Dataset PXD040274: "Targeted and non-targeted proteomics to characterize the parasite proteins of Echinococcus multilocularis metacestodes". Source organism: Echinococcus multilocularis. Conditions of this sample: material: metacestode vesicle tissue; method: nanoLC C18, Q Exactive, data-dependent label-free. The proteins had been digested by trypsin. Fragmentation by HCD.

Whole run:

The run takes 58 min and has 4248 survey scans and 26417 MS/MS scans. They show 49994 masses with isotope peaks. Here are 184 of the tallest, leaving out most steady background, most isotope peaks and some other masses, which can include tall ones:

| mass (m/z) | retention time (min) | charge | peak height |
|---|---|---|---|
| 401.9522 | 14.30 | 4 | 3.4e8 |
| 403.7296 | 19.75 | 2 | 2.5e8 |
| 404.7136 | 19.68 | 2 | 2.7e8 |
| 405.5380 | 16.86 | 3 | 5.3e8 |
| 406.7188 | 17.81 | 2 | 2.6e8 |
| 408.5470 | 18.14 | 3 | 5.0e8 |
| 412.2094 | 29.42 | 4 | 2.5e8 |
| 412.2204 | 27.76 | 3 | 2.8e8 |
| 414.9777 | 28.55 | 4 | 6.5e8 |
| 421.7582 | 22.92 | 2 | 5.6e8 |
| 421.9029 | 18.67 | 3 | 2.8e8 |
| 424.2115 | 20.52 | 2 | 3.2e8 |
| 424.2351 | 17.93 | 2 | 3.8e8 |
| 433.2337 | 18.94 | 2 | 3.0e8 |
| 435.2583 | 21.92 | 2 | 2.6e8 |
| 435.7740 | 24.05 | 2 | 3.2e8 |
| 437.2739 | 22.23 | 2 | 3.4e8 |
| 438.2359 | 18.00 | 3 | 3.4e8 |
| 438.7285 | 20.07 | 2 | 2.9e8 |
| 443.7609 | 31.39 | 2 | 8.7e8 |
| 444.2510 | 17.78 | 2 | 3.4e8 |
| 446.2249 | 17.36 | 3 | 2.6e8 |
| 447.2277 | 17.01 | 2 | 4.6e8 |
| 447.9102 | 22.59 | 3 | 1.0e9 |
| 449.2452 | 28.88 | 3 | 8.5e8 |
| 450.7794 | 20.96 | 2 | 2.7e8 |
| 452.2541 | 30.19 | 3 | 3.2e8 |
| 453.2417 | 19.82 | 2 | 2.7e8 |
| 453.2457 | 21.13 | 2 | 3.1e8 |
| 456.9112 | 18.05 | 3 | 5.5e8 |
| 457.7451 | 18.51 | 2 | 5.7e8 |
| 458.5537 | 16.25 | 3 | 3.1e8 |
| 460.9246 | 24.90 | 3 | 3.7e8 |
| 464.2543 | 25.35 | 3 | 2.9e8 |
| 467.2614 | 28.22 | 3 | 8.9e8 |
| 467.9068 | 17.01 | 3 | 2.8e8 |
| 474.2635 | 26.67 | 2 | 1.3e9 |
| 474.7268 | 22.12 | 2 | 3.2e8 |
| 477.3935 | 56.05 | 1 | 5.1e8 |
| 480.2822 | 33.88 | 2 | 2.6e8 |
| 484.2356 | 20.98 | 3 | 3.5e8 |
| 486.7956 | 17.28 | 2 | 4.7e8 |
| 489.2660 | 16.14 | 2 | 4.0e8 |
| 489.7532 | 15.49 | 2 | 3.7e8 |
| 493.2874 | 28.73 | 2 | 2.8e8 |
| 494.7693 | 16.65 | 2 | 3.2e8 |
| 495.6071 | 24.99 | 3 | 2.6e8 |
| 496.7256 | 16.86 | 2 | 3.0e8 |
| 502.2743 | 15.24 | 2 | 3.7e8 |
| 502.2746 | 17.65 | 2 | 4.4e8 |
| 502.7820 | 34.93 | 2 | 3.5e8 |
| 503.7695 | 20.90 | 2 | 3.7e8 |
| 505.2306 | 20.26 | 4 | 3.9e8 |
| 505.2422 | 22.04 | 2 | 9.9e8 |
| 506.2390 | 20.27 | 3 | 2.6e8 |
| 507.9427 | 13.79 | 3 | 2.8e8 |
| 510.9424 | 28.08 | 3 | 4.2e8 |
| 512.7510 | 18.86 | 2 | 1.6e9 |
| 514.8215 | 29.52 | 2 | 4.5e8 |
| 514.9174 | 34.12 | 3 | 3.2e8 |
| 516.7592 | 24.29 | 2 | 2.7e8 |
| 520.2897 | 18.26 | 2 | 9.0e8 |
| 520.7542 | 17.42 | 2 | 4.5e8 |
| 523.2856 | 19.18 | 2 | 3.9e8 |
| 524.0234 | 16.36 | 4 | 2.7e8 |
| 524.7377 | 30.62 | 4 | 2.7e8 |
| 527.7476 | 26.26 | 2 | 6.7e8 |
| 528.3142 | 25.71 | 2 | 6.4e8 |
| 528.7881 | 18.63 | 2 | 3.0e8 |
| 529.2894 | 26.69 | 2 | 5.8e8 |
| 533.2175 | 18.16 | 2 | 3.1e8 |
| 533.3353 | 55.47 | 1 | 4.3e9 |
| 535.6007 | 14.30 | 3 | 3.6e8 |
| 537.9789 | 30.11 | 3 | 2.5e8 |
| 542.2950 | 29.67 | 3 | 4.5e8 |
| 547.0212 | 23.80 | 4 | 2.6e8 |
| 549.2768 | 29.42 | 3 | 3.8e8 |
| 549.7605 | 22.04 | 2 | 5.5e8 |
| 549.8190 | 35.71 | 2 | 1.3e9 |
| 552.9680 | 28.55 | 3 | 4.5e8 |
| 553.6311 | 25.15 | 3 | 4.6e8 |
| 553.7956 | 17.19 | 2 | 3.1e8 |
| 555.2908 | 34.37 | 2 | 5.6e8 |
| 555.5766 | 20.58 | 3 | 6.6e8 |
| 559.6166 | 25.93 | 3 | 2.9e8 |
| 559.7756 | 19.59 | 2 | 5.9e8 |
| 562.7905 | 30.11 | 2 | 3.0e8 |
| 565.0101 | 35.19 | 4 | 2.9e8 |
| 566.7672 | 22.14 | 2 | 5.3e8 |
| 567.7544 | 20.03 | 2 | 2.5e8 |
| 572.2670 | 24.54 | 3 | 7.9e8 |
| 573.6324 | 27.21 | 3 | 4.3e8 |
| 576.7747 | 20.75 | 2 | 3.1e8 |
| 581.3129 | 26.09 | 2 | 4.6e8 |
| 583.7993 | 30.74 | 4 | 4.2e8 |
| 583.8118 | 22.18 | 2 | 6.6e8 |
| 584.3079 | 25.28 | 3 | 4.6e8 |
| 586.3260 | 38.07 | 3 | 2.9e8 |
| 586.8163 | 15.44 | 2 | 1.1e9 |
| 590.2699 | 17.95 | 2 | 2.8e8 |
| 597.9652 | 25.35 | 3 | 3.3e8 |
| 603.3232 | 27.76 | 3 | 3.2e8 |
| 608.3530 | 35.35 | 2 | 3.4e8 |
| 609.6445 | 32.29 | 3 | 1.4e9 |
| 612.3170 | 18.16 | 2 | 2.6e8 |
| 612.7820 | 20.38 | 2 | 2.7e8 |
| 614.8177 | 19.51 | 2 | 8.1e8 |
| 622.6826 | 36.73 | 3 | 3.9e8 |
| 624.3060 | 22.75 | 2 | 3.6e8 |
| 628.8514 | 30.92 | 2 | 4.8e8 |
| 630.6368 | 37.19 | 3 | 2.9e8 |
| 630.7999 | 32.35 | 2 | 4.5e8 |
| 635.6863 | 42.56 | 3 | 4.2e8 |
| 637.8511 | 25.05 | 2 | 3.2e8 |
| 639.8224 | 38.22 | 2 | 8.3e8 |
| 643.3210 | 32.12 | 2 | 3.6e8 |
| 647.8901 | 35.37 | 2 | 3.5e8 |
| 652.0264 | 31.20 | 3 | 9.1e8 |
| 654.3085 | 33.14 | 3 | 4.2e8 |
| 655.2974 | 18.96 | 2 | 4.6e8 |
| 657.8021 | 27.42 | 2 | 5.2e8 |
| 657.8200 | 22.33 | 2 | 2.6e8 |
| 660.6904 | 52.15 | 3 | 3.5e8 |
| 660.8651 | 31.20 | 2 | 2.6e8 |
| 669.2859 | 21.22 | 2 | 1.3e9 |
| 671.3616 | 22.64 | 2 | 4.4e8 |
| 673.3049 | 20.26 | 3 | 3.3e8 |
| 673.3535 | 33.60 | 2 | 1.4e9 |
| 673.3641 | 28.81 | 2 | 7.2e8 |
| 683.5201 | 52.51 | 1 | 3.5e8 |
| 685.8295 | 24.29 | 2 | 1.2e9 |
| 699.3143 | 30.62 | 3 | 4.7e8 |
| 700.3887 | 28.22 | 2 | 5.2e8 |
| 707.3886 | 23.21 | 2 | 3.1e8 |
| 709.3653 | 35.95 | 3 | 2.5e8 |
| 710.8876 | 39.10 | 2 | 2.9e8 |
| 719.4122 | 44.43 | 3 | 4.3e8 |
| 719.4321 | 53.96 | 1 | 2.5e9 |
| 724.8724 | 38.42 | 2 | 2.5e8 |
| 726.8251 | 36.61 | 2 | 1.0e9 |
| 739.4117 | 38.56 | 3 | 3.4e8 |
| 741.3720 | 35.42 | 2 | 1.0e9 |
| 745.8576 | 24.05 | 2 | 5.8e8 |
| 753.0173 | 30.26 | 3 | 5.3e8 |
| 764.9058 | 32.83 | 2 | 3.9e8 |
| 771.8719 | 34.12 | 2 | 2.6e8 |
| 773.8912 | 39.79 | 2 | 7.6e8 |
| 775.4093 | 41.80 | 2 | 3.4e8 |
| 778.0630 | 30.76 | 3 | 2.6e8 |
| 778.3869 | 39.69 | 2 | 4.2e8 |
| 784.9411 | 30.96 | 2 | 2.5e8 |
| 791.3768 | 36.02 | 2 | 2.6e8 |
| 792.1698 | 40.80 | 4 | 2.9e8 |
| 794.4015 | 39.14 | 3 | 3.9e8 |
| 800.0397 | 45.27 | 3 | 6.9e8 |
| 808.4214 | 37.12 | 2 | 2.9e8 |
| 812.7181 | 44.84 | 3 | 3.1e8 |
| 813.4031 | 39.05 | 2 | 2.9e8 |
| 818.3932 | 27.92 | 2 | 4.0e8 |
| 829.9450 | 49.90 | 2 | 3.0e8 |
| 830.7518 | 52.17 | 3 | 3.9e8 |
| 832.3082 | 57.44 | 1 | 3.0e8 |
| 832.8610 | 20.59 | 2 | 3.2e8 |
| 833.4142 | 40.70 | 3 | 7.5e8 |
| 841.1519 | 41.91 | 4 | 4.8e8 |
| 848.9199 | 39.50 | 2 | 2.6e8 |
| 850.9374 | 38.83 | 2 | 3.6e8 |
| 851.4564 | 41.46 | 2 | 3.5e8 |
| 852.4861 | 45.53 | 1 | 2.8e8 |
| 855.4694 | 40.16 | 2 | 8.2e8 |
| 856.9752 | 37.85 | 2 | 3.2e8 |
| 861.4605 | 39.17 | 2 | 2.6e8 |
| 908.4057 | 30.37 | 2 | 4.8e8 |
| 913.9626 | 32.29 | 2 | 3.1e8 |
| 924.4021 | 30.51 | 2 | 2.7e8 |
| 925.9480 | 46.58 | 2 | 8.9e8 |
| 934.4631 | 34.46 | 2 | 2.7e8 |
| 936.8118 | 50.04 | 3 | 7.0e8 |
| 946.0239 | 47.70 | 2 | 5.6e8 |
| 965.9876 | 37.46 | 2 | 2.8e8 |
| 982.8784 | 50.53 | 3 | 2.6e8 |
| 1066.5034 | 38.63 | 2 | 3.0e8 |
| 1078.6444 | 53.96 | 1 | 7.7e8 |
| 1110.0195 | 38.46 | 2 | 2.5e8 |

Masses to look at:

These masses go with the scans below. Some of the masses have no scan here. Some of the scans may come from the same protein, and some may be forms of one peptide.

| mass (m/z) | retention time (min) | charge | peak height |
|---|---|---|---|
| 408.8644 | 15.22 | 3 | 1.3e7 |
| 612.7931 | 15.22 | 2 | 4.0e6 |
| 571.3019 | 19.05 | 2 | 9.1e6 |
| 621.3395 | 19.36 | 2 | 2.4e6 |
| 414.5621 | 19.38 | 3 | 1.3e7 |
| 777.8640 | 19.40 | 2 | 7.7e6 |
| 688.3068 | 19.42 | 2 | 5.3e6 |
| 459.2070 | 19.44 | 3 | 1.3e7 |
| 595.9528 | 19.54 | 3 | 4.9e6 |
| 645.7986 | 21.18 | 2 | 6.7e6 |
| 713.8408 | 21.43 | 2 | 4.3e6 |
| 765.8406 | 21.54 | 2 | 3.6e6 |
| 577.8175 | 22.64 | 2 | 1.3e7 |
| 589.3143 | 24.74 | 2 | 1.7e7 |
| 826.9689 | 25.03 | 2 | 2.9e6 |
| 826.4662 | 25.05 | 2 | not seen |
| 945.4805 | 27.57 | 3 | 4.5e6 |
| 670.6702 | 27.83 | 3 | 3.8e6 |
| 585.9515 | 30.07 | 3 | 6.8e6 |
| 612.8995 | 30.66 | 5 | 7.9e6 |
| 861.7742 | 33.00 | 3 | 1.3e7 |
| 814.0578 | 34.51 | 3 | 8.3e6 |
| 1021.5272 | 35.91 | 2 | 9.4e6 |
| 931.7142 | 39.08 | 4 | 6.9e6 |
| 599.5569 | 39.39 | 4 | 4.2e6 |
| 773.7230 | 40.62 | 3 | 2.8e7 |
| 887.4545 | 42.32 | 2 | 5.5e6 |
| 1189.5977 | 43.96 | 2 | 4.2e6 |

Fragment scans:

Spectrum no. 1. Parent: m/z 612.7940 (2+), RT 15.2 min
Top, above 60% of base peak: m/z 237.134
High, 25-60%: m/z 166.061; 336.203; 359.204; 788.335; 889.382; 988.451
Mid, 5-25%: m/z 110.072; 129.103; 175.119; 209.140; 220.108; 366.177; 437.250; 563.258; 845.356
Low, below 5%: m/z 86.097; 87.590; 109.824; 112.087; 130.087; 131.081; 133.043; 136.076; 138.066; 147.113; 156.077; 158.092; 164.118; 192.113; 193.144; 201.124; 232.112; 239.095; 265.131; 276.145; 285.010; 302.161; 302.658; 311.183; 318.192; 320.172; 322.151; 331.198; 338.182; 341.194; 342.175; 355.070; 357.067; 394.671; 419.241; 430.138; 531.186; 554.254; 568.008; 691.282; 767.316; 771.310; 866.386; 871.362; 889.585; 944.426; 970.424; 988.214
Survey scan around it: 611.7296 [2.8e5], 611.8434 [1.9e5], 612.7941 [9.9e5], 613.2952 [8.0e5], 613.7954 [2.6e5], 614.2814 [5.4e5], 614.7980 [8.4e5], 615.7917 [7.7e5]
Sequence: VHVTPGC(+57.02)DPSR (confidence 99%)
Source protein: Filamin (EmuJ_000716400, A0A068YBP2)
Interpreted peaks: 110.072 immonium H; 112.087 immonium R-NH3; 133.043 immonium C(cam); 158.092 y1-NH3; 175.119 y1; 201.124 int VT; 209.140 a2; 237.134 b2; 318.192 b3-H2O; 320.172 int HVT-H2O; 336.203 b3; 338.182 int HVT; 341.194 y3-H2O; 342.175 y3-NH3; 359.204 y3; 394.671 y7(2+); 419.241 b4-H2O; 430.138 int PGC(+57.02)D; 437.250 b4; 554.254 y10-H2O(2+); 563.258 y10(2+); 691.282 y6; 771.310 y7-NH3; 788.335 y7; 866.386 b8; 889.382 y8; 988.451 y9

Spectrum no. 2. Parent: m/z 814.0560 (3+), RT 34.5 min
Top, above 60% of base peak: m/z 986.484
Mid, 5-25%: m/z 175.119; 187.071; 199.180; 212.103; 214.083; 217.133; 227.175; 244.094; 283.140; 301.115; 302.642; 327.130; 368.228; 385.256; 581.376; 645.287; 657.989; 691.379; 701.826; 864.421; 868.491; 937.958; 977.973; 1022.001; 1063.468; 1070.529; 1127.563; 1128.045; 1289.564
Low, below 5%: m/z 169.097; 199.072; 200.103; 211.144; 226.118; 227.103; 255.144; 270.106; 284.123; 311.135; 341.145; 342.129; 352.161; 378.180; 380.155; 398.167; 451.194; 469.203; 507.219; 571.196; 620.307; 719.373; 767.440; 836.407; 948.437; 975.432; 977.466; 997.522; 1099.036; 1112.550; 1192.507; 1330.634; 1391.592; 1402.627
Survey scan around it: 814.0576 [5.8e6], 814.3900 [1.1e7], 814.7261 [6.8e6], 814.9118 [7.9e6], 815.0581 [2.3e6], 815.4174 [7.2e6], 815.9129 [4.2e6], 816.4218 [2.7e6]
Sequence: DAGGPAPFGC(+57.02)ELRDETGEPVPIR (confidence 99%)
Source protein: Filamin (EmuJ_000716400, A0A068YBP2)
Interpreted peaks: 169.097 int PA; 175.119 y1; 187.071 b2; 211.144 int PI; 212.103 int GGP; 226.118 int GPA; 227.103 int EP; 244.094 b3; 283.140 int AGGP; 284.123 int GEP; 301.115 b4; 368.228 y3-NH3; 380.155 b5-H2O; 385.256 y3; 398.167 b5; 451.194 b6-H2O; 469.203 b6; 581.376 y5; 691.379 y12(2+); 767.440 y7; 864.421 y15(2+); 868.491 y8; 937.958 y16(2+); 977.973 y17-NH3(2+); 986.484 y17(2+); 997.522 y9; 1022.001 y18(2+); 1070.529 y19(2+); 1099.036 y20(2+); 1112.550 y10
Probably co-isolated: LILPEDNDVLEC(+57.02)AK/2 at m/z 814.91, with 227.175 b2; 378.180 y3; 507.219 y4; 620.307 y5; 719.373 y6; 1063.468 y9; 1289.564 y11

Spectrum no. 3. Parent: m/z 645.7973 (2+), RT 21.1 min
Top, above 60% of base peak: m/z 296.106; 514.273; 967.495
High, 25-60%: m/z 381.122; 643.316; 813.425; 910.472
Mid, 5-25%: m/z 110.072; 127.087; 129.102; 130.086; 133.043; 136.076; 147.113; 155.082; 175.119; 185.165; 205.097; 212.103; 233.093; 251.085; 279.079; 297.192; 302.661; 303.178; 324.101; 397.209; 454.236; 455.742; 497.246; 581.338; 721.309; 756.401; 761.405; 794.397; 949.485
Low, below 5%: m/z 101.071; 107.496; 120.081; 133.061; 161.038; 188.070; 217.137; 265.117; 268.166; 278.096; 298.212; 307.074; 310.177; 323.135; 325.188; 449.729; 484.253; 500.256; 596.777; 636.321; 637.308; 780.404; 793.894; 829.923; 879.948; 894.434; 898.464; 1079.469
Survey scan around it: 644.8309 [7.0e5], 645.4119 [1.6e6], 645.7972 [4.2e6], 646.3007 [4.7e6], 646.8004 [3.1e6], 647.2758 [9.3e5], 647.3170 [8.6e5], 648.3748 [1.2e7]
Sequence: C(+57.02)YGPGLEPNGAR (confidence 99%)
Source protein: Filamin (EmuJ_000716400, A0A068YBP2)
Interpreted peaks: 127.087 int GP-CO; 133.043 a1; 136.076 immonium Y; 155.082 int GP; 175.119 y1; 212.103 int PN; 268.166 int PGL; 296.106 a2; 303.178 y3; 324.101 b2; 325.188 int GPGL; 381.122 b3; 397.209 int PGLE; 455.742 y9(2+); 484.253 y10(2+); 497.246 y5-NH3; 514.273 y5; 643.316 y6; 756.401 y7; 813.425 y8; 910.472 y9; 949.485 y10-H2O; 967.495 y10

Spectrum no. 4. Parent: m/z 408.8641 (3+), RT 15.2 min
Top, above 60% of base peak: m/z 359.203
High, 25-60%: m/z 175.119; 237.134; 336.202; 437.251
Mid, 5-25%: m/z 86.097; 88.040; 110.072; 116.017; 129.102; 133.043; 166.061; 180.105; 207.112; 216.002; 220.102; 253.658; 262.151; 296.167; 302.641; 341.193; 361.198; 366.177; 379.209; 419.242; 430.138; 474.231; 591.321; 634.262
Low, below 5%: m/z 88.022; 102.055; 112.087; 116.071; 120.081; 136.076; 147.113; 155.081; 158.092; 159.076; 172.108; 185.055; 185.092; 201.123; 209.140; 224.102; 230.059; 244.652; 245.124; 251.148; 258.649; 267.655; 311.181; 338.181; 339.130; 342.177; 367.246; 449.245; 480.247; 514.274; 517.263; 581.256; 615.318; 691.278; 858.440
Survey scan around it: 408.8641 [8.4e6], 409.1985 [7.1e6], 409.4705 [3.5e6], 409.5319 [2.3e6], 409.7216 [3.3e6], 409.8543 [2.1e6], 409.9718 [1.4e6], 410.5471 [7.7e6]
The same neutral mass as scan 1, at another charge and at about the same time. Shared peaks include that scan's b2, b3, b4, y1, y3 and y6.
Sequence: VHVTPGC(+57.02)DPSR (confidence 99%)
Source protein: Filamin (EmuJ_000716400, A0A068YBP2)
Interpreted peaks: 88.040 immonium D; 110.072 immonium H; 112.087 immonium R-NH3; 133.043 immonium C(cam); 155.081 int PG; 158.092 y1-NH3; 175.119 y1; 180.105 y3(2+); 185.092 int PS; 201.123 int VT; 209.140 a2; 237.134 b2; 245.124 y2-NH3; 258.649 b5-H2O(2+); 262.151 y2; 267.655 b5(2+); 296.167 b6(2+); 336.202 b3; 338.181 int HVT; 341.193 y3-H2O; 342.177 y3-NH3; 359.203 y3; 419.242 b4-H2O; 430.138 int PGC(+57.02)D; 437.251 b4; 474.231 y4; 591.321 b6; 634.262 y5; 691.278 y6

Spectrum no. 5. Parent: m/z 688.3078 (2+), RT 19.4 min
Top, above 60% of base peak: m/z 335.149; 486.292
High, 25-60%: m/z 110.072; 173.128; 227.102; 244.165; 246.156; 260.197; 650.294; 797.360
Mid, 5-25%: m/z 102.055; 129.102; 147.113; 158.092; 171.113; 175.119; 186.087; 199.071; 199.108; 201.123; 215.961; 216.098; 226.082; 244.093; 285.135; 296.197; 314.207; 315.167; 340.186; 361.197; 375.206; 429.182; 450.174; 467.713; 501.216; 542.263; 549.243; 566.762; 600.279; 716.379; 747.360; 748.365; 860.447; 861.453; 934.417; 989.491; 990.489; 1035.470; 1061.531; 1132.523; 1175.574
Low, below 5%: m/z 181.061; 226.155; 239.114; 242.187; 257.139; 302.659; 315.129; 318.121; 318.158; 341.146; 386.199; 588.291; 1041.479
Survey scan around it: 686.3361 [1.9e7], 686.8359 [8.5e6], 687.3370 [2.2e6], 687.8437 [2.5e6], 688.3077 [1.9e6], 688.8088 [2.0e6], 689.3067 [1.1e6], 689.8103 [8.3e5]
Sequence: NEPTHFTVDC(+57.02)R (confidence 99%)
Source protein: Filamin (EmuJ_000716400, A0A068YBP2)
Interpreted peaks: 102.055 immonium E; 110.072 immonium H; 158.092 y1-NH3; 171.113 int PT-CO; 173.128 int TV-CO; 175.119 y1; 199.108 int PT; 201.123 int TV; 216.098 a2; 226.082 b2-H2O; 227.102 int EP; 239.114 int TH; 244.093 b2; 257.139 int HF-CO; 285.135 int HF; 318.121 y2-NH3; 335.149 y2; 341.146 b3; 450.174 y3; 467.713 y7(2+); 549.243 y4; 566.762 y9(2+); 650.294 y5; 797.360 y6; 934.417 y7; 1035.470 y8; 1132.523 y9

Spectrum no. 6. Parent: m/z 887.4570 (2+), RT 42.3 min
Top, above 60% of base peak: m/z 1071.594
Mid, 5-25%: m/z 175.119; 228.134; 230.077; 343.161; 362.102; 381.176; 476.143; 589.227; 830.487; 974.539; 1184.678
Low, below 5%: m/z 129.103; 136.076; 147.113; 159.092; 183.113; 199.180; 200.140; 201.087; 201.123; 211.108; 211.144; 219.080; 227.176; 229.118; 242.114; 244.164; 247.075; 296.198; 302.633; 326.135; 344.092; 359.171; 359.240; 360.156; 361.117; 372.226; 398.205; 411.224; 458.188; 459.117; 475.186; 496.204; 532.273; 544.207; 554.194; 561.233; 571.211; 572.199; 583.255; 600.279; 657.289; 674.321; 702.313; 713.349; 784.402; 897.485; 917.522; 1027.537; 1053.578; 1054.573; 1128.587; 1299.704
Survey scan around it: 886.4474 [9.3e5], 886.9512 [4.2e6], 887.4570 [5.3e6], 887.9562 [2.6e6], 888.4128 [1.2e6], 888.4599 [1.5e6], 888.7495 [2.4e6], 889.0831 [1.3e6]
Sequence: LNDMDIPGSPFNIAIR with an M+1 precursor (confidence 99%)
Source protein: Filamin (EmuJ_000716400, A0A068YBP2)
Interpreted peaks: 175.119 y1; 200.140 a2; 201.123 int DI-CO; 211.108 b2-NH3; 211.144 int IP; 219.080 int DM-CO; 228.134 b2; 229.118 int DI; 230.077 int ND; 242.114 int PGS; 247.075 int DM; 326.135 b3-NH3; 343.161 b3; 359.171 int PFN; 359.240 y3; 360.156 int MDI; 361.117 int NDM; 362.102 int DMD; 475.186 int DMDI; 476.143 int NDMD; 561.233 a5; 572.199 b5-NH3; 589.227 b5; 600.279 int PGSPFN; 674.321 a6; 702.313 b6; 830.487 y7; 917.522 y8; 974.539 y9; 1053.578 y10-H2O; 1054.573 y10-NH3; 1071.594 y10; 1184.678 y11; 1299.704 y12

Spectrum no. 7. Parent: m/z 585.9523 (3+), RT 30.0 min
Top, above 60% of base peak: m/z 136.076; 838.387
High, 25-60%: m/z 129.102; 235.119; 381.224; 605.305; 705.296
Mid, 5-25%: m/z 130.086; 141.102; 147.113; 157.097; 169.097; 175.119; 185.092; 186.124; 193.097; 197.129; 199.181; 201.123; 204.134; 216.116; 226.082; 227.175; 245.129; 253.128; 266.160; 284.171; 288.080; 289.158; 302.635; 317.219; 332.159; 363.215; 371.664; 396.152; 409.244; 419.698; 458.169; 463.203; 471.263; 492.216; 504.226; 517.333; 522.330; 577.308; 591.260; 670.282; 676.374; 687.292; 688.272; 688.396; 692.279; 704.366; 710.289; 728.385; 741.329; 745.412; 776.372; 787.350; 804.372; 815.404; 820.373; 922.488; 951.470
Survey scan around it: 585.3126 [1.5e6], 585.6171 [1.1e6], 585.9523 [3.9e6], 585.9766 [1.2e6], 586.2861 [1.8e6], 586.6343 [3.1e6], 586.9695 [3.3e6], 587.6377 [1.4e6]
Sequence: SPFMQNVLPAC(+57.02)EPHK with an M+1 precursor (confidence 98%)
Source protein: Filamin (EmuJ_000716400, A0A068YBP2)
Interpreted peaks: 129.102 y1-H2O; 130.086 y1-NH3; 147.113 y1; 157.097 a2; 185.092 b2; 266.160 y2-H2O; 284.171 y2; 332.159 b3; 363.215 y3-H2O; 381.224 y3; 419.698 y7(2+); 458.169 int PAC(+57.02)E; 463.203 b4; 504.226 int PFMQ; 591.260 b5; 687.292 b6-H2O; 688.272 b6-NH3; 692.279 int PAC(+57.02)EPH; 705.296 b6; 741.329 y6; 776.372 a7; 787.350 b7-NH3; 804.372 b7; 820.373 y7-H2O; 838.387 y7; 951.470 y8

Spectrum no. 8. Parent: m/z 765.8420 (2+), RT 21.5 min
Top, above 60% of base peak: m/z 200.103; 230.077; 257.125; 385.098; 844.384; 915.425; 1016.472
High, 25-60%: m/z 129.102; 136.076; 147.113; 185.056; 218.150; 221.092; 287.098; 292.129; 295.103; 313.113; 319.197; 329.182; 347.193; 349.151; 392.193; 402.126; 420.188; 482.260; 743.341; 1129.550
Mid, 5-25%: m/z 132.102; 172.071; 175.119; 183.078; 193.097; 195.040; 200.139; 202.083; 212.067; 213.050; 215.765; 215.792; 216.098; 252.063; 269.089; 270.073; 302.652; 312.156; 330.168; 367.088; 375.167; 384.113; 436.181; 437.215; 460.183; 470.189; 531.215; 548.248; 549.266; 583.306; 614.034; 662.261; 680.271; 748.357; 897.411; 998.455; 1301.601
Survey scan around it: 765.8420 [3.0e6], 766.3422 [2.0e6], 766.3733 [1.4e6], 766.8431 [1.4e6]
Sequence: DNGDLTATC(+57.02)TYTAK (confidence 99%)
Source protein: Filamin (EmuJ_000716400, A0A068YBP2)
Interpreted peaks: 129.102 y1-H2O; 136.076 immonium Y; 147.113 y1; 172.071 int NG; 200.139 y2-H2O; 202.083 a2; 212.067 b2-H2O; 213.050 b2-NH3; 218.150 y2; 230.077 b2; 269.089 b3-H2O; 270.073 b3-NH3; 287.098 b3; 312.156 int DLT-H2O; 319.197 y3; 330.168 int DLT; 384.113 b4-H2O; 385.098 b4-NH3; 402.126 b4; 482.260 y4; 583.306 y5; 743.341 y6; 844.384 y7; 897.411 y8-H2O; 915.425 y8; 998.455 y9-H2O; 1016.472 y9; 1129.550 y10; 1301.601 y12

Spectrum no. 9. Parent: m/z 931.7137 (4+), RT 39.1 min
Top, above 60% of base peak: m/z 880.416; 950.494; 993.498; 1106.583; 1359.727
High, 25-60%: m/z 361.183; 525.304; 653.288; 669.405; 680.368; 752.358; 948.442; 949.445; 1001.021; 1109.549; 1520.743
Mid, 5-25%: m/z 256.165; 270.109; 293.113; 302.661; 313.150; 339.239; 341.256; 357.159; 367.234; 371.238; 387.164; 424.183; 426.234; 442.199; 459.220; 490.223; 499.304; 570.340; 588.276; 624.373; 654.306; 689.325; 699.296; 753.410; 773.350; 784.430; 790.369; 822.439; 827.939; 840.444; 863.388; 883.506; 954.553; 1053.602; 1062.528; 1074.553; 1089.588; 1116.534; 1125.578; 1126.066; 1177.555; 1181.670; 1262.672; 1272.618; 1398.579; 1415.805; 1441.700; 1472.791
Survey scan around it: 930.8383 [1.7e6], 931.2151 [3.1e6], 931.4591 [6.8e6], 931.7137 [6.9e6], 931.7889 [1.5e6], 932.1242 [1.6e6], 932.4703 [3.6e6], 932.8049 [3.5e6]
Sequence: VPSQLVESPDGYEATFTPMQAGPHQVAVDVAGAPVR with an M+3 precursor (confidence 98%)
Source protein: Filamin (EmuJ_000716400, A0A068YBP2)
Interpreted peaks: 256.165 a3; 270.109 int PDG; 313.150 int PSQ; 357.159 int PMQ; 371.238 y3; 426.234 int PSQL; 499.304 y5; 525.304 b5; 570.340 y6; 624.373 b6; 669.405 y7; 753.410 b7; 784.430 y8; 822.439 b8-H2O; 827.939 y17-NH3(2+); 840.444 b8; 883.506 y9; 950.494 y19(2+); 954.553 y10; 1001.021 y20(2+); 1053.602 y11; 1074.553 y21(2+); 1109.549 b11; 1181.670 y12; 1272.618 b12; 1472.791 y15

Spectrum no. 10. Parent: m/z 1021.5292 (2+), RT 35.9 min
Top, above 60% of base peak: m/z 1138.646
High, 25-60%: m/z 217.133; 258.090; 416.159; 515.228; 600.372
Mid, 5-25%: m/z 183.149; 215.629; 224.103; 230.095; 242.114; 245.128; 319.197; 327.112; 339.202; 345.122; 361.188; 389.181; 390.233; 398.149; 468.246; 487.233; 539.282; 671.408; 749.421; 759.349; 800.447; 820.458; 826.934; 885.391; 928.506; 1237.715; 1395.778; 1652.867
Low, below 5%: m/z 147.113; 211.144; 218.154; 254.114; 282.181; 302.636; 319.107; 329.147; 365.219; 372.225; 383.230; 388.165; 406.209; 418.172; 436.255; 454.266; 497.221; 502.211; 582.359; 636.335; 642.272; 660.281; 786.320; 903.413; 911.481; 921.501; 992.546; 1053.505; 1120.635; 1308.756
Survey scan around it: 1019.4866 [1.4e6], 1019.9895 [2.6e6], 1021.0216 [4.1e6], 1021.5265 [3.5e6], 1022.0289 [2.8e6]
Sequence: GSPFPC(+57.02)SAVPIQEAPIATAK with an M+1 precursor (confidence 99%)
Source protein: Filamin (EmuJ_000716400, A0A068YBP2)
Interpreted peaks: 147.113 y1; 183.149 int PI-CO; 211.144 int PI; 217.133 int PF-CO; 218.154 y2; 224.103 b3-H2O; 230.095 int PC(+57.02)-CO; 242.114 b3; 245.128 int PF; 258.090 int PC(+57.02); 282.181 int API; 319.107 int C(+57.02)SA; 319.197 y3; 327.112 int PC(+57.02)S-H2O; 329.147 int QEA; 339.202 int PIQ; 345.122 int PC(+57.02)S; 361.188 a4; 372.225 y4-H2O; 383.230 int PIAT; 389.181 b4; 390.233 y4; 416.159 int PC(+57.02)SA; 454.266 int PIATA; 468.246 int PIQE; 502.211 int PFPC(+57.02); 515.228 int PC(+57.02)SAV; 539.282 int PIQEA; 582.359 y6-H2O; 600.372 y6; 636.335 int PIQEAP; 660.281 int PFPC(+57.02)SA; 671.408 y7; 786.320 b8-H2O; 800.447 y8; 826.934 y16(2+); 885.391 b9-H2O; 903.413 b9; 911.481 y9-NH3; 928.506 y9; 1120.635 y11-H2O; 1138.646 y11; 1237.715 y12; 1308.756 y13; 1395.778 y14; 1652.867 y16

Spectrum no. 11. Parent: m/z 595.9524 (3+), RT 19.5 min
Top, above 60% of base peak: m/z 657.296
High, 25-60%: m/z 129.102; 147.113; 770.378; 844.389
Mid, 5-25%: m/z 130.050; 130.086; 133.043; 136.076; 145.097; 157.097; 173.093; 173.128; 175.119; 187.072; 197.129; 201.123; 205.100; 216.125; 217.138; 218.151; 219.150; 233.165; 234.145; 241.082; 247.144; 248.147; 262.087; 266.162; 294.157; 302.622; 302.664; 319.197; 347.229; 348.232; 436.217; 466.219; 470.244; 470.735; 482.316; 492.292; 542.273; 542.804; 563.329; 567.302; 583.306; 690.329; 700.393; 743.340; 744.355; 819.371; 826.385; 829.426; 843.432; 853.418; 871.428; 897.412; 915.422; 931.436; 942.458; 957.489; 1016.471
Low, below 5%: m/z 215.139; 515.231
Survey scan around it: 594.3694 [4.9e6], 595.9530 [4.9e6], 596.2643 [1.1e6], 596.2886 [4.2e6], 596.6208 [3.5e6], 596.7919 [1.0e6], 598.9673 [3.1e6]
Against scan 8, the neutral mass is about 255.17 Da heavier. Shared peaks include scan 8's y1, y2, y3, y5, y6, y7, y8 and y9. Moved by the same mass: scan 8's b3 to 542.273 (b5 here), b4 to 657.296 (b6 here).
Sequence: VRDNGDLTATC(+57.02)TYTAK (confidence 99%)
Source protein: Filamin (EmuJ_000716400, A0A068YBP2)
Interpreted peaks: 129.102 y1-H2O; 130.086 y1-NH3; 133.043 immonium C(cam); 136.076 immonium Y; 145.097 int TA-CO; 147.113 y1; 173.093 int TA; 197.129 int LT-H2O; 201.123 y2-NH3; 215.139 int LT; 218.151 y2; 262.087 int TC(+57.02); 319.197 y3; 436.217 b8(2+); 542.273 b5; 583.306 y5; 657.296 b6; 743.340 y6; 770.378 b7; 826.385 y7-H2O; 843.432 a8; 844.389 y7; 853.418 b8-H2O; 871.428 b8; 897.412 y8-H2O; 915.422 y8; 942.458 b9; 1016.471 y9
Probably co-isolated: TMQEHAAVFR/2 at m/z 595.29, with 175.119 y1; 492.292 y4; 563.329 y5; 700.393 y6; 957.489 y8

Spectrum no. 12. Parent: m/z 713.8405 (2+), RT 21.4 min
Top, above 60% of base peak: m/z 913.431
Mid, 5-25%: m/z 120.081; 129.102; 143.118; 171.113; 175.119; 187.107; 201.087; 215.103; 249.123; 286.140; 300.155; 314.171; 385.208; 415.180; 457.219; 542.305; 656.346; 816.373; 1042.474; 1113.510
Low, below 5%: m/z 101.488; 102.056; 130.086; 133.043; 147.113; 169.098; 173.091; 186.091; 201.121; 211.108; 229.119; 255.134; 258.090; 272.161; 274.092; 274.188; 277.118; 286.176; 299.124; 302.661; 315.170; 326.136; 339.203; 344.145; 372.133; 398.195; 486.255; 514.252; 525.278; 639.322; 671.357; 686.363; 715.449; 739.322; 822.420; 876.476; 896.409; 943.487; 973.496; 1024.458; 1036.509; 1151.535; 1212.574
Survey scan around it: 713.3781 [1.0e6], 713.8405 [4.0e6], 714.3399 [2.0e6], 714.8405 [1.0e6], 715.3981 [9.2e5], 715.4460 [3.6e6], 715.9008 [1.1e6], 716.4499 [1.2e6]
Sequence: VDVAEPC(+57.02)NPGNVR (confidence 99%)
Source protein: Filamin (EmuJ_000716400, A0A068YBP2)
Interpreted peaks: 102.056 immonium E; 133.043 immonium C(cam); 143.118 int VA-CO; 171.113 int VA; 173.091 int AE-CO; 175.119 y1; 187.107 a2; 201.087 int AE; 215.103 b2; 258.090 int PC(+57.02); 274.188 y2; 286.140 int DVA; 286.176 a3; 300.155 int VAE; 314.171 b3; 372.133 int PC(+57.02)N; 385.208 b4; 415.180 int DVAE; 457.219 y8(2+); 486.255 a5; 514.252 b5; 525.278 y5-NH3; 542.305 y5; 639.322 y6-NH3; 656.346 y6; 816.373 y7; 896.409 y8-NH3; 913.431 y8; 1024.458 y9-H2O; 1042.474 y9; 1113.510 y10; 1212.574 y11

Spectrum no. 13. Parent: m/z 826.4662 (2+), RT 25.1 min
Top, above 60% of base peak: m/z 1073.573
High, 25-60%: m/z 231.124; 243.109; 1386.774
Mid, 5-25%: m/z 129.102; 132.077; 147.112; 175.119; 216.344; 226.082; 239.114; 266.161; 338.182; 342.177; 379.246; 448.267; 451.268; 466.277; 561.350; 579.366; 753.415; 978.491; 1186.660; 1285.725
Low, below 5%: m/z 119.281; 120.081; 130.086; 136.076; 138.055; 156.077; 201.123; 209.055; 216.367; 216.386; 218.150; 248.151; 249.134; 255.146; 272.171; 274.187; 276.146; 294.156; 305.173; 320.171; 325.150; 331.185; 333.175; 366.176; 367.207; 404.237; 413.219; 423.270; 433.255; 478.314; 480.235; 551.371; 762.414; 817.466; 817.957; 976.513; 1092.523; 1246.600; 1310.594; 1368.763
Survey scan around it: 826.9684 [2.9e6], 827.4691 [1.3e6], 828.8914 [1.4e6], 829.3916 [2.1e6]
Sequence: KHTVIPTYNGVAVPR (confidence 99%)
Source protein: Filamin (EmuJ_000716400, A0A068YBP2)
Interpreted peaks: 136.076 immonium Y; 175.119 y1; 201.123 int TV; 239.114 int HT; 248.151 b2-H2O; 249.134 b2-NH3; 255.146 y2-NH3; 266.161 b2; 272.171 y2; 320.171 int HTV-H2O; 338.182 int HTV; 342.177 int NGVA; 367.207 b3; 448.267 b4-H2O; 451.268 int HTVI; 466.277 b4; 561.350 b5-H2O; 579.366 b5; 753.415 y14-H2O(2+); 762.414 y14(2+); 817.466 p-H2O(2+); 817.957 p-NH3(2+); 976.513 y9; 1073.573 y10; 1186.660 y11; 1285.725 y12; 1368.763 y13-H2O; 1386.774 y13

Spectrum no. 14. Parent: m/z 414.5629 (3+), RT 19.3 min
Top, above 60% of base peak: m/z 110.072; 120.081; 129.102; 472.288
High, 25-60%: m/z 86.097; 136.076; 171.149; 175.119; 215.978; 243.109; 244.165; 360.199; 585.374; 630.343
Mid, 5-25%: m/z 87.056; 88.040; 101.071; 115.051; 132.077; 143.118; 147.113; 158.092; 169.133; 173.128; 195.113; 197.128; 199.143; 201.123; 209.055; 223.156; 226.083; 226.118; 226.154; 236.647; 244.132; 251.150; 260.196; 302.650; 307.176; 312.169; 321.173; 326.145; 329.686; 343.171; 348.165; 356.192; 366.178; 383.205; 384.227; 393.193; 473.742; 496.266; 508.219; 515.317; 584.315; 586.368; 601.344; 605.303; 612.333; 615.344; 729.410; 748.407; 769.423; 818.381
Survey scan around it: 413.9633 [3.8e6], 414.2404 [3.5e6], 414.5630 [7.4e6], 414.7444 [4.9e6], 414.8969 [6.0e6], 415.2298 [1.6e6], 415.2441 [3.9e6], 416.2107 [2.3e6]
Sequence: VPVKPNVDMSR (confidence 85%)
Source protein: Filamin (EmuJ_000716400, A0A068YBP2)
Interpreted peaks: 87.056 immonium N; 88.040 immonium D; 158.092 y1-NH3; 169.133 a2; 175.119 y1; 197.128 b2; 393.193 y3; 473.742 y8(2+); 508.219 y4; 818.381 y7
Probably co-isolated: HLDKFQLGQR/3 at m/z 414.56, with 251.150 b2; 360.199 y3; 366.178 b3; 601.344 y5; 748.407 y6

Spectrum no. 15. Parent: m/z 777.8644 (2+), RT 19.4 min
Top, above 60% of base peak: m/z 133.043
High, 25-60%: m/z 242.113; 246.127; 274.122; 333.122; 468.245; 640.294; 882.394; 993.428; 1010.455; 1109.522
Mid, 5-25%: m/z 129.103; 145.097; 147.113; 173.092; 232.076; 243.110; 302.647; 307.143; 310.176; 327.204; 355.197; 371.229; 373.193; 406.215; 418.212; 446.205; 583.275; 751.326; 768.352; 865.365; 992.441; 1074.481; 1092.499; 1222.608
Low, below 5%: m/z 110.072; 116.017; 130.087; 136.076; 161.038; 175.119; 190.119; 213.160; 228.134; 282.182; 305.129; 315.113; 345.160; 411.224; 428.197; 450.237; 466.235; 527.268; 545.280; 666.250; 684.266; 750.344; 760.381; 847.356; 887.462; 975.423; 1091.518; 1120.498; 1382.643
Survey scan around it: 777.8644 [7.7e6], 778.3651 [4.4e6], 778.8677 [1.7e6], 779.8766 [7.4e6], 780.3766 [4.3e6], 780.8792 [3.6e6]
Sequence: TAC(+57.02)IVQNQGDGTYK (confidence 99%)
Source protein: Filamin (EmuJ_000716400, A0A068YBP2)
Interpreted peaks: 129.103 y1-H2O; 130.087 y1-NH3; 133.043 immonium C(cam); 136.076 immonium Y; 145.097 a2; 147.113 y1; 173.092 b2; 213.160 int IV; 228.134 int VQ; 232.076 int AC(+57.02); 243.110 int QN; 246.127 int C(+57.02)I-CO; 274.122 int C(+57.02)I; 305.129 a3; 310.176 y2; 315.113 b3-H2O; 333.122 b3; 345.160 int AC(+57.02)I; 373.193 int C(+57.02)IV; 411.224 y3; 418.212 a4; 428.197 b4-H2O; 446.205 b4; 450.237 y4-H2O; 468.245 y4; 527.268 b5-H2O; 545.280 b5; 583.275 y5; 640.294 y6; 750.344 y7-H2O; 751.326 y7-NH3; 768.352 y7; 865.365 y8-NH3; 882.394 y8; 992.441 y9-H2O; 993.428 y9-NH3; 1010.455 y9; 1091.518 y10-H2O; 1092.499 y10-NH3; 1109.522 y10; 1222.608 y11; 1382.643 y12

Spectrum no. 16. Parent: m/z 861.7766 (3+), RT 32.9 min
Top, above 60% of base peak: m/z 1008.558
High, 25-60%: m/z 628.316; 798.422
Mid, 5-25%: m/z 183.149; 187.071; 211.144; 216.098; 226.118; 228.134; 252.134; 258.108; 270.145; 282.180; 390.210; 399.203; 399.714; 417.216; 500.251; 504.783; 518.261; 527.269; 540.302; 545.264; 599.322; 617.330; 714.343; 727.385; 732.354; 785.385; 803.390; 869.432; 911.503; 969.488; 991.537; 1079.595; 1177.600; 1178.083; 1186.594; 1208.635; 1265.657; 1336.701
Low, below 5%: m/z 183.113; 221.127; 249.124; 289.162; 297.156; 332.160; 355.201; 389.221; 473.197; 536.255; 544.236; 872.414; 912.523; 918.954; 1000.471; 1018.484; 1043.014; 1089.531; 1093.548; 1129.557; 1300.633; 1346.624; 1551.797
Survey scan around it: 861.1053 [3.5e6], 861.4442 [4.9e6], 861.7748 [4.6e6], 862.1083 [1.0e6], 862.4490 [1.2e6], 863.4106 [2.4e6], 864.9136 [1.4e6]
Sequence: AGVPATFTVDASQAGEAPIAVTHTNR with an M+2 precursor (confidence 99%)
Source protein: Filamin (EmuJ_000716400, A0A068YBP2)
Interpreted peaks: 183.149 int PI-CO; 187.071 int DA; 211.144 int PI; 216.098 int SQ; 221.127 int TF-CO; 228.134 b3; 249.124 int TF; 252.134 int PAT-H2O; 258.108 int AGE; 270.145 int PAT; 282.180 int API; 289.162 y2; 390.210 y3; 399.714 y7(2+); 417.216 int PATF; 504.783 y9(2+); 518.261 int PATFT; 527.269 y4; 540.302 y10(2+); 617.330 int PATFTV; 628.316 y5; 727.385 y6; 798.422 y7; 869.432 y17(2+); 911.503 y8; 918.954 y18(2+); 969.488 y19(2+); 991.537 y9-NH3; 1008.558 y9; 1043.014 y20(2+); 1079.595 y10; 1093.548 y21(2+); 1177.600 y23(2+); 1208.635 y11; 1265.657 y12; 1336.701 y13; 1551.797 y15

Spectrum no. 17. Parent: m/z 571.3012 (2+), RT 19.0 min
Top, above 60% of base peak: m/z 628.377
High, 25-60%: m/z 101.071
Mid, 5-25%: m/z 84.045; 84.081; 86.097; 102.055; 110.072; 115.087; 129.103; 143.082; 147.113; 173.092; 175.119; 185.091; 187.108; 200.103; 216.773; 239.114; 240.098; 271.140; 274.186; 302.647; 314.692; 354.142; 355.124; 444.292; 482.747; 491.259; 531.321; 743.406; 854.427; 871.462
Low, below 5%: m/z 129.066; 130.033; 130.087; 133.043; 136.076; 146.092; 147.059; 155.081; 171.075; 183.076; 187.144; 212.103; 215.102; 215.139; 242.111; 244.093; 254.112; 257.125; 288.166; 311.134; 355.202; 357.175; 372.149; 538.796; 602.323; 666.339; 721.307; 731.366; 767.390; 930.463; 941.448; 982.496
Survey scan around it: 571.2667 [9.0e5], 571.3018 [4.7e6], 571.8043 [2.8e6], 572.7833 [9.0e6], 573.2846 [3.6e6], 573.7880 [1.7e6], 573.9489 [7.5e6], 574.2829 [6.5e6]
Sequence: AAQQDPSGLVR (confidence 99%)
Source protein: Filamin (EmuJ_000716400, A0A068YBP2)
Interpreted peaks: 84.045 immonium Q-NH3; 86.097 immonium L/I; 101.071 immonium Q; 115.087 a2; 143.082 b2; 175.119 y1; 185.091 int PS; 200.103 int AQ; 242.111 int PSG; 244.093 int QD; 254.112 b3-NH3; 257.125 int QQ; 271.140 b3; 274.186 y2; 314.692 y6(2+); 372.149 int QQD; 444.292 y4; 491.259 y9-H2O(2+); 531.321 y5; 628.377 y6; 743.406 y7; 854.427 y8-NH3; 871.462 y8; 982.496 y9-NH3

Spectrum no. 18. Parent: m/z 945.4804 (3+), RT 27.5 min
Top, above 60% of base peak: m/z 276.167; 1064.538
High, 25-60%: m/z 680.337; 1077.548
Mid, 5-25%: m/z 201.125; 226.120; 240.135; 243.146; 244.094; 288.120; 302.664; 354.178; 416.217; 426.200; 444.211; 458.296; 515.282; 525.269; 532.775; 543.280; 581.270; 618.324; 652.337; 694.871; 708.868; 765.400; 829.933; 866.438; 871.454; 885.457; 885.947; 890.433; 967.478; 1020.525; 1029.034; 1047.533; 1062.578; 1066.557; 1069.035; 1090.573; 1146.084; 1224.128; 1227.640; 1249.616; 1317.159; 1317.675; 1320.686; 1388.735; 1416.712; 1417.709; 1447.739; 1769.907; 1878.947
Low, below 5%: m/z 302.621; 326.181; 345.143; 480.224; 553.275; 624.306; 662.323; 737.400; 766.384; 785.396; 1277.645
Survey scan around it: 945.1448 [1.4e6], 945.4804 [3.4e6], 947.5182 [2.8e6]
Sequence: VTGEGVHPSRPEGLPAGQPTTFQVDTR with an M+1 precursor (confidence 99%)
Source protein: Filamin (EmuJ_000716400, A0A068YBP2)
Interpreted peaks: 201.125 b2; 226.120 int QP; 240.135 b3-H2O; 244.094 int GEG; 276.167 y2; 288.120 int TGE; 345.143 int TGEG; 354.178 int PAGQ; 416.217 a5; 426.200 b5-H2O; 444.211 b5; 515.282 a6; 525.269 b6-H2O; 532.775 y9(2+); 543.280 b6; 618.324 y5; 662.323 b7-H2O; 680.337 b7; 708.868 b14(2+); 765.400 y6; 785.396 y15-H2O(2+); 866.438 y7; 885.457 b18(2+); 967.478 y8; 1020.525 b10; 1029.034 y19(2+); 1064.538 y9; 1069.035 y20-NH3(2+); 1077.548 y20(2+); 1146.084 y21(2+); 1224.128 y23(2+); 1249.616 y11; 1317.159 y25(2+); 1388.735 a14; 1416.712 b14; 1417.709 y13; 1769.907 b18

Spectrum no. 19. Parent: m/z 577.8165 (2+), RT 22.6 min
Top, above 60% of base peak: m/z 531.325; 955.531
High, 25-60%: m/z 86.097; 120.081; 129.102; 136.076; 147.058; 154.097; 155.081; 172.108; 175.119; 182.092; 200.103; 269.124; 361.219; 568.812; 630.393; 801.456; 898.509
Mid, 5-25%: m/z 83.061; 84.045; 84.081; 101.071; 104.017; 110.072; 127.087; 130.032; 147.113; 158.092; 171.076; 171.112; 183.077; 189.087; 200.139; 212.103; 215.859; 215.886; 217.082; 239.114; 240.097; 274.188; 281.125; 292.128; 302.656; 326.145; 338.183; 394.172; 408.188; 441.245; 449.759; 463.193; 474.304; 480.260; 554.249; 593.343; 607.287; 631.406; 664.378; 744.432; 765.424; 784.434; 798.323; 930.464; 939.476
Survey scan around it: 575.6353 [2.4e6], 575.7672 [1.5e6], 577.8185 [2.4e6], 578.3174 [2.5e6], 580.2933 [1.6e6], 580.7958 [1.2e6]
Sequence: QAGPGNVGISVR (confidence 99%)
Source protein: Filamin (EmuJ_000716400, A0A068YBP2)
Interpreted peaks: 84.045 immonium Q-NH3; 86.097 immonium L/I; 101.071 a1; 127.087 int GP-CO; 155.081 int GP; 158.092 y1-NH3; 171.112 int GI; 172.108 a2; 175.119 y1; 182.092 b2-H2O; 183.077 b2-NH3; 200.103 b2; 212.103 int GPG; 239.114 b3-H2O; 240.097 b3-NH3; 269.124 int PGN; 274.188 y2; 326.145 int GPGN; 361.219 y3; 394.172 b5-NH3; 441.245 y9-NH3(2+); 449.759 y9(2+); 474.304 y4; 531.325 y5; 568.812 p-H2O(2+); 607.287 b7-NH3; 630.393 y6; 744.432 y7; 784.434 y8-NH3; 801.456 y8; 898.509 y9; 955.531 y10

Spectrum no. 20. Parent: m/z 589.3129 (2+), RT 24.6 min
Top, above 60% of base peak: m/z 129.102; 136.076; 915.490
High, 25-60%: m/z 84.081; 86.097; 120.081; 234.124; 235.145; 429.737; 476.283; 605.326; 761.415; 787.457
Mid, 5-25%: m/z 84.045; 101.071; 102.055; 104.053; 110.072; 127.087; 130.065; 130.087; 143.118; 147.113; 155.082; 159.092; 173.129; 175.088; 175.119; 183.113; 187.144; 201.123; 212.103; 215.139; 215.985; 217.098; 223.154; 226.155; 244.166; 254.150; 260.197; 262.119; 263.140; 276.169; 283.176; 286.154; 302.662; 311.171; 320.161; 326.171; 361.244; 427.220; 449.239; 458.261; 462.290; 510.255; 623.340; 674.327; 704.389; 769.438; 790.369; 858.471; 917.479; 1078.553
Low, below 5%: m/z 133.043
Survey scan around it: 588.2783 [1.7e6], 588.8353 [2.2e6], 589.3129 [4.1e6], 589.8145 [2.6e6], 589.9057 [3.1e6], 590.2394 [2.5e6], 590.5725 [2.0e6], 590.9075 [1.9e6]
Sequence: VYGPGVESITR (confidence 99%)
Source protein: Filamin (EmuJ_000716400, A0A068YBP2)
Interpreted peaks: 84.045 immonium E-H2O; 86.097 immonium L/I; 102.055 immonium E; 127.087 int GP-CO; 136.076 immonium Y; 155.082 int GP; 173.129 int SI-CO; 175.119 y1; 183.113 int SI-H2O; 187.144 int IT-CO; 201.123 int SI; 212.103 int GPG; 215.139 int IT; 235.145 a2; 254.150 int PGV; 263.140 b2; 276.169 y2; 311.171 int GPGV; 320.161 b3; 429.737 y8(2+); 449.239 y9-H2O(2+); 476.283 y4; 605.326 y5; 704.389 y6; 761.415 y7; 858.471 y8; 915.490 y9; 1078.553 y10
Probably co-isolated: NFKPLDTTIK/2 at m/z 588.83, with 147.113 y1; 260.197 y2; 262.119 b2; 361.244 y3; 462.290 y4; 787.457 y7; 917.479 b8

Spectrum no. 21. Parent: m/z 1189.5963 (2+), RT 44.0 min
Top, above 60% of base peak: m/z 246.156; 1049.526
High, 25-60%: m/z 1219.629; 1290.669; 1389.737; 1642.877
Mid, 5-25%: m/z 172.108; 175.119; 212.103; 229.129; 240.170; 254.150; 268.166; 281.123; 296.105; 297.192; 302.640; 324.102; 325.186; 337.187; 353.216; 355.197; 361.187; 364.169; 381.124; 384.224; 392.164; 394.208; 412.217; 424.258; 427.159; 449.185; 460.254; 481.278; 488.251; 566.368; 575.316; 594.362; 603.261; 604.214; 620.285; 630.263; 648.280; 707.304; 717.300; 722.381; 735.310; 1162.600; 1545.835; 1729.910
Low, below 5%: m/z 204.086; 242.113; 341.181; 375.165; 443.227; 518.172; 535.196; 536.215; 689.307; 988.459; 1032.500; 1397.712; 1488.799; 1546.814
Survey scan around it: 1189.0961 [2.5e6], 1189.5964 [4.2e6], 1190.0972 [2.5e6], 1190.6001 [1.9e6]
Sequence: C(+57.02)YGPGLSPGVVAGIPTEFTIDAR with an M+1 precursor (confidence 99%)
Source protein: Filamin (EmuJ_000716400, A0A068YBP2)
Interpreted peaks: 175.119 y1; 212.103 int GPG; 229.129 y2-NH3; 242.113 int SPG; 246.156 y2; 254.150 int PGV; 268.166 int PGL; 296.105 a2; 324.102 b2; 325.186 int GPGL; 341.181 int SPGV; 353.216 int PGVV; 355.197 int PGLS; 361.187 y3; 375.165 int YGPG; 381.124 b3; 424.258 int PGVVA; 481.278 int PGVVAG; 535.196 b5; 575.316 y5; 620.285 a6; 630.263 b6-H2O; 648.280 b6; 717.300 b7-H2O; 722.381 y6; 735.310 b7; 988.459 b10; 1032.500 y9-NH3; 1049.526 y9; 1162.600 y10; 1219.629 y11; 1290.669 y12; 1389.737 y13; 1488.799 y14; 1545.835 y15; 1642.877 y16; 1729.910 y17

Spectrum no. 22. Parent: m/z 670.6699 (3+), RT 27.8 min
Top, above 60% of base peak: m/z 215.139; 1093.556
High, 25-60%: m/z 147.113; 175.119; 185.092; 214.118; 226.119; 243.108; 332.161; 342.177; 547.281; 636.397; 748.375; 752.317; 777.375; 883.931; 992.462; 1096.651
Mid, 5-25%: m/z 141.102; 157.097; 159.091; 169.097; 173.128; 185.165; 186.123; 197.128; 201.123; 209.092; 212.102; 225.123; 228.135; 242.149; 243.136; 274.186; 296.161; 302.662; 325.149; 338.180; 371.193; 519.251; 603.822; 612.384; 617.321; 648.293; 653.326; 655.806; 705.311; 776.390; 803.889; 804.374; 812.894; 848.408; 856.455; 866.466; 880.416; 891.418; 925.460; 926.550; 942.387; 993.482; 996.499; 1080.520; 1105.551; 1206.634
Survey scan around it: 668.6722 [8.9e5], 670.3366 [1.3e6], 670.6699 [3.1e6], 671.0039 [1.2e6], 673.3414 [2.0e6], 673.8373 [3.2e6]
Sequence: SPFMQNVLPAC(+57.02)EPHKVR (confidence 90%)
Source protein: Filamin (EmuJ_000716400, A0A068YBP2)
Interpreted peaks: 157.097 a2; 175.119 y1; 185.092 b2; 274.186 y2; 332.161 b3; 342.177 int QNV; 547.281 y9(2+); 603.822 y10(2+); 636.397 y5; 705.311 b6; 804.374 b7; 925.460 y7; 996.499 y8; 1093.556 y9; 1206.634 y10

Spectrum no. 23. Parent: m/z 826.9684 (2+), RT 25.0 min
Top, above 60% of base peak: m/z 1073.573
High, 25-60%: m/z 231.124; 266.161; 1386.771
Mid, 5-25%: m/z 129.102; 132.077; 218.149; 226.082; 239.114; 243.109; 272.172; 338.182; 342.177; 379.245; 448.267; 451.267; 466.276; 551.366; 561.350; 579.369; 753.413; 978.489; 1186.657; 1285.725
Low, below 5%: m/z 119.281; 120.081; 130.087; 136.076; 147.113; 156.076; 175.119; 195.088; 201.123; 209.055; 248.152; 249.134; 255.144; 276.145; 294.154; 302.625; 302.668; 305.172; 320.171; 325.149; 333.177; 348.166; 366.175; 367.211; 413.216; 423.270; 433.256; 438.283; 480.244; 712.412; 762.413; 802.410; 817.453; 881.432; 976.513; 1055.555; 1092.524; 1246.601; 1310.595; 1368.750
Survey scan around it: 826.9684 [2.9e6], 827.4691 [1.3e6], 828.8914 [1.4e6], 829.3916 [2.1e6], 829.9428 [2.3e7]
Sequence: KHTVIPTYNGVAVPR with an M+1 precursor (confidence 99%)
Source protein: Filamin (EmuJ_000716400, A0A068YBP2)
Interpreted peaks: 136.076 immonium Y; 175.119 y1; 201.123 int TV; 239.114 int HT; 248.152 b2-H2O; 249.134 b2-NH3; 255.144 y2-NH3; 266.161 b2; 272.172 y2; 320.171 int HTV-H2O; 338.182 int HTV; 342.177 int NGVA; 367.211 b3; 438.283 a4; 448.267 b4-H2O; 451.267 int HTVI; 466.276 b4; 480.244 y9-NH3(2+); 551.366 a5; 561.350 b5-H2O; 579.369 b5; 712.412 y7; 753.413 y14-H2O(2+); 762.413 y14(2+); 817.453 p-H2O(2+); 976.513 y9; 1055.555 y10-H2O; 1073.573 y10; 1186.657 y11; 1285.725 y12; 1368.750 y13-H2O; 1386.771 y13

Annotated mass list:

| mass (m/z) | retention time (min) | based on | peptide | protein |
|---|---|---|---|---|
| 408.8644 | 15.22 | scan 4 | VHVTPGC(+57.02)DPSR | Filamin (A0A068YBP2) |
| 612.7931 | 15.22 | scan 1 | VHVTPGC(+57.02)DPSR | Filamin (A0A068YBP2) |
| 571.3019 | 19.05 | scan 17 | AAQQDPSGLVR | Filamin (A0A068YBP2) |
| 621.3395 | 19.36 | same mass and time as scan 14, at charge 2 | VPVKPNVDMSR | Filamin (A0A068YBP2) |
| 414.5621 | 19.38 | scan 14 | VPVKPNVDMSR | Filamin (A0A068YBP2) |
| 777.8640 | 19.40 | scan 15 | TAC(+57.02)IVQNQGDGTYK | Filamin (A0A068YBP2) |
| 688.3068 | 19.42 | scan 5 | NEPTHFTVDC(+57.02)R | Filamin (A0A068YBP2) |
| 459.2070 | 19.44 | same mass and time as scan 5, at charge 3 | NEPTHFTVDC(+57.02)R | Filamin (A0A068YBP2) |
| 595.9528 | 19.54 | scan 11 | VRDNGDLTATC(+57.02)TYTAK | Filamin (A0A068YBP2) |
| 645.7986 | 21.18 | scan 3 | C(+57.02)YGPGLEPNGAR | Filamin (A0A068YBP2) |
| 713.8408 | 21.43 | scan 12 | VDVAEPC(+57.02)NPGNVR | Filamin (A0A068YBP2) |
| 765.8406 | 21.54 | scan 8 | DNGDLTATC(+57.02)TYTAK | Filamin (A0A068YBP2) |
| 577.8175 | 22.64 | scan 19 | QAGPGNVGISVR | Filamin (A0A068YBP2) |
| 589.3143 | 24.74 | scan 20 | VYGPGVESITR | Filamin (A0A068YBP2) |
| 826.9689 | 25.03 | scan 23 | KHTVIPTYNGVAVPR with an M+1 precursor | Filamin (A0A068YBP2) |
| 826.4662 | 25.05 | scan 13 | KHTVIPTYNGVAVPR | Filamin (A0A068YBP2) |
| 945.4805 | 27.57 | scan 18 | VTGEGVHPSRPEGLPAGQPTTFQVDTR with an M+1 precursor | Filamin (A0A068YBP2) |
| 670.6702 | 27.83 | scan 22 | SPFMQNVLPAC(+57.02)EPHKVR | Filamin (A0A068YBP2) |
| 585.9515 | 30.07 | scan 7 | SPFMQNVLPAC(+57.02)EPHK with an M+1 precursor | Filamin (A0A068YBP2) |
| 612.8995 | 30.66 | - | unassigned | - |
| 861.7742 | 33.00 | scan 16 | AGVPATFTVDASQAGEAPIAVTHTNR with an M+2 precursor | Filamin (A0A068YBP2) |
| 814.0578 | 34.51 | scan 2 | DAGGPAPFGC(+57.02)ELRDETGEPVPIR | Filamin (A0A068YBP2) |
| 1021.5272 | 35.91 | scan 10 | GSPFPC(+57.02)SAVPIQEAPIATAK with an M+1 precursor | Filamin (A0A068YBP2) |
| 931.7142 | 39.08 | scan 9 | VPSQLVESPDGYEATFTPMQAGPHQVAVDVAGAPVR with an M+3 precursor | Filamin (A0A068YBP2) |
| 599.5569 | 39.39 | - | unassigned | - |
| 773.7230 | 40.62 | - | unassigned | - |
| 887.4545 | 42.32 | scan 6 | LNDMDIPGSPFNIAIR with an M+1 precursor | Filamin (A0A068YBP2) |
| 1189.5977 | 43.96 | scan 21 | C(+57.02)YGPGLSPGVVAGIPTEFTIDAR with an M+1 precursor | Filamin (A0A068YBP2) |

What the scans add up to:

- Scans 1, 2, 3, 4, 5, 6, 7, 8, 9, 10, 11, 12, 13, 14, 15, 16, 17, 18, 19, 20, 21, 22 and 23: 21 peptides of Filamin (EmuJ_000716400, A0A068YBP2). These scans cover residues 792-853, 857-871, 876-922, 972-982, 1029-1084, 1090-1100, 1243-1256, 1285-1295, 1366-1381, 1391-1428 and 1473-1516 of its 2571 residues.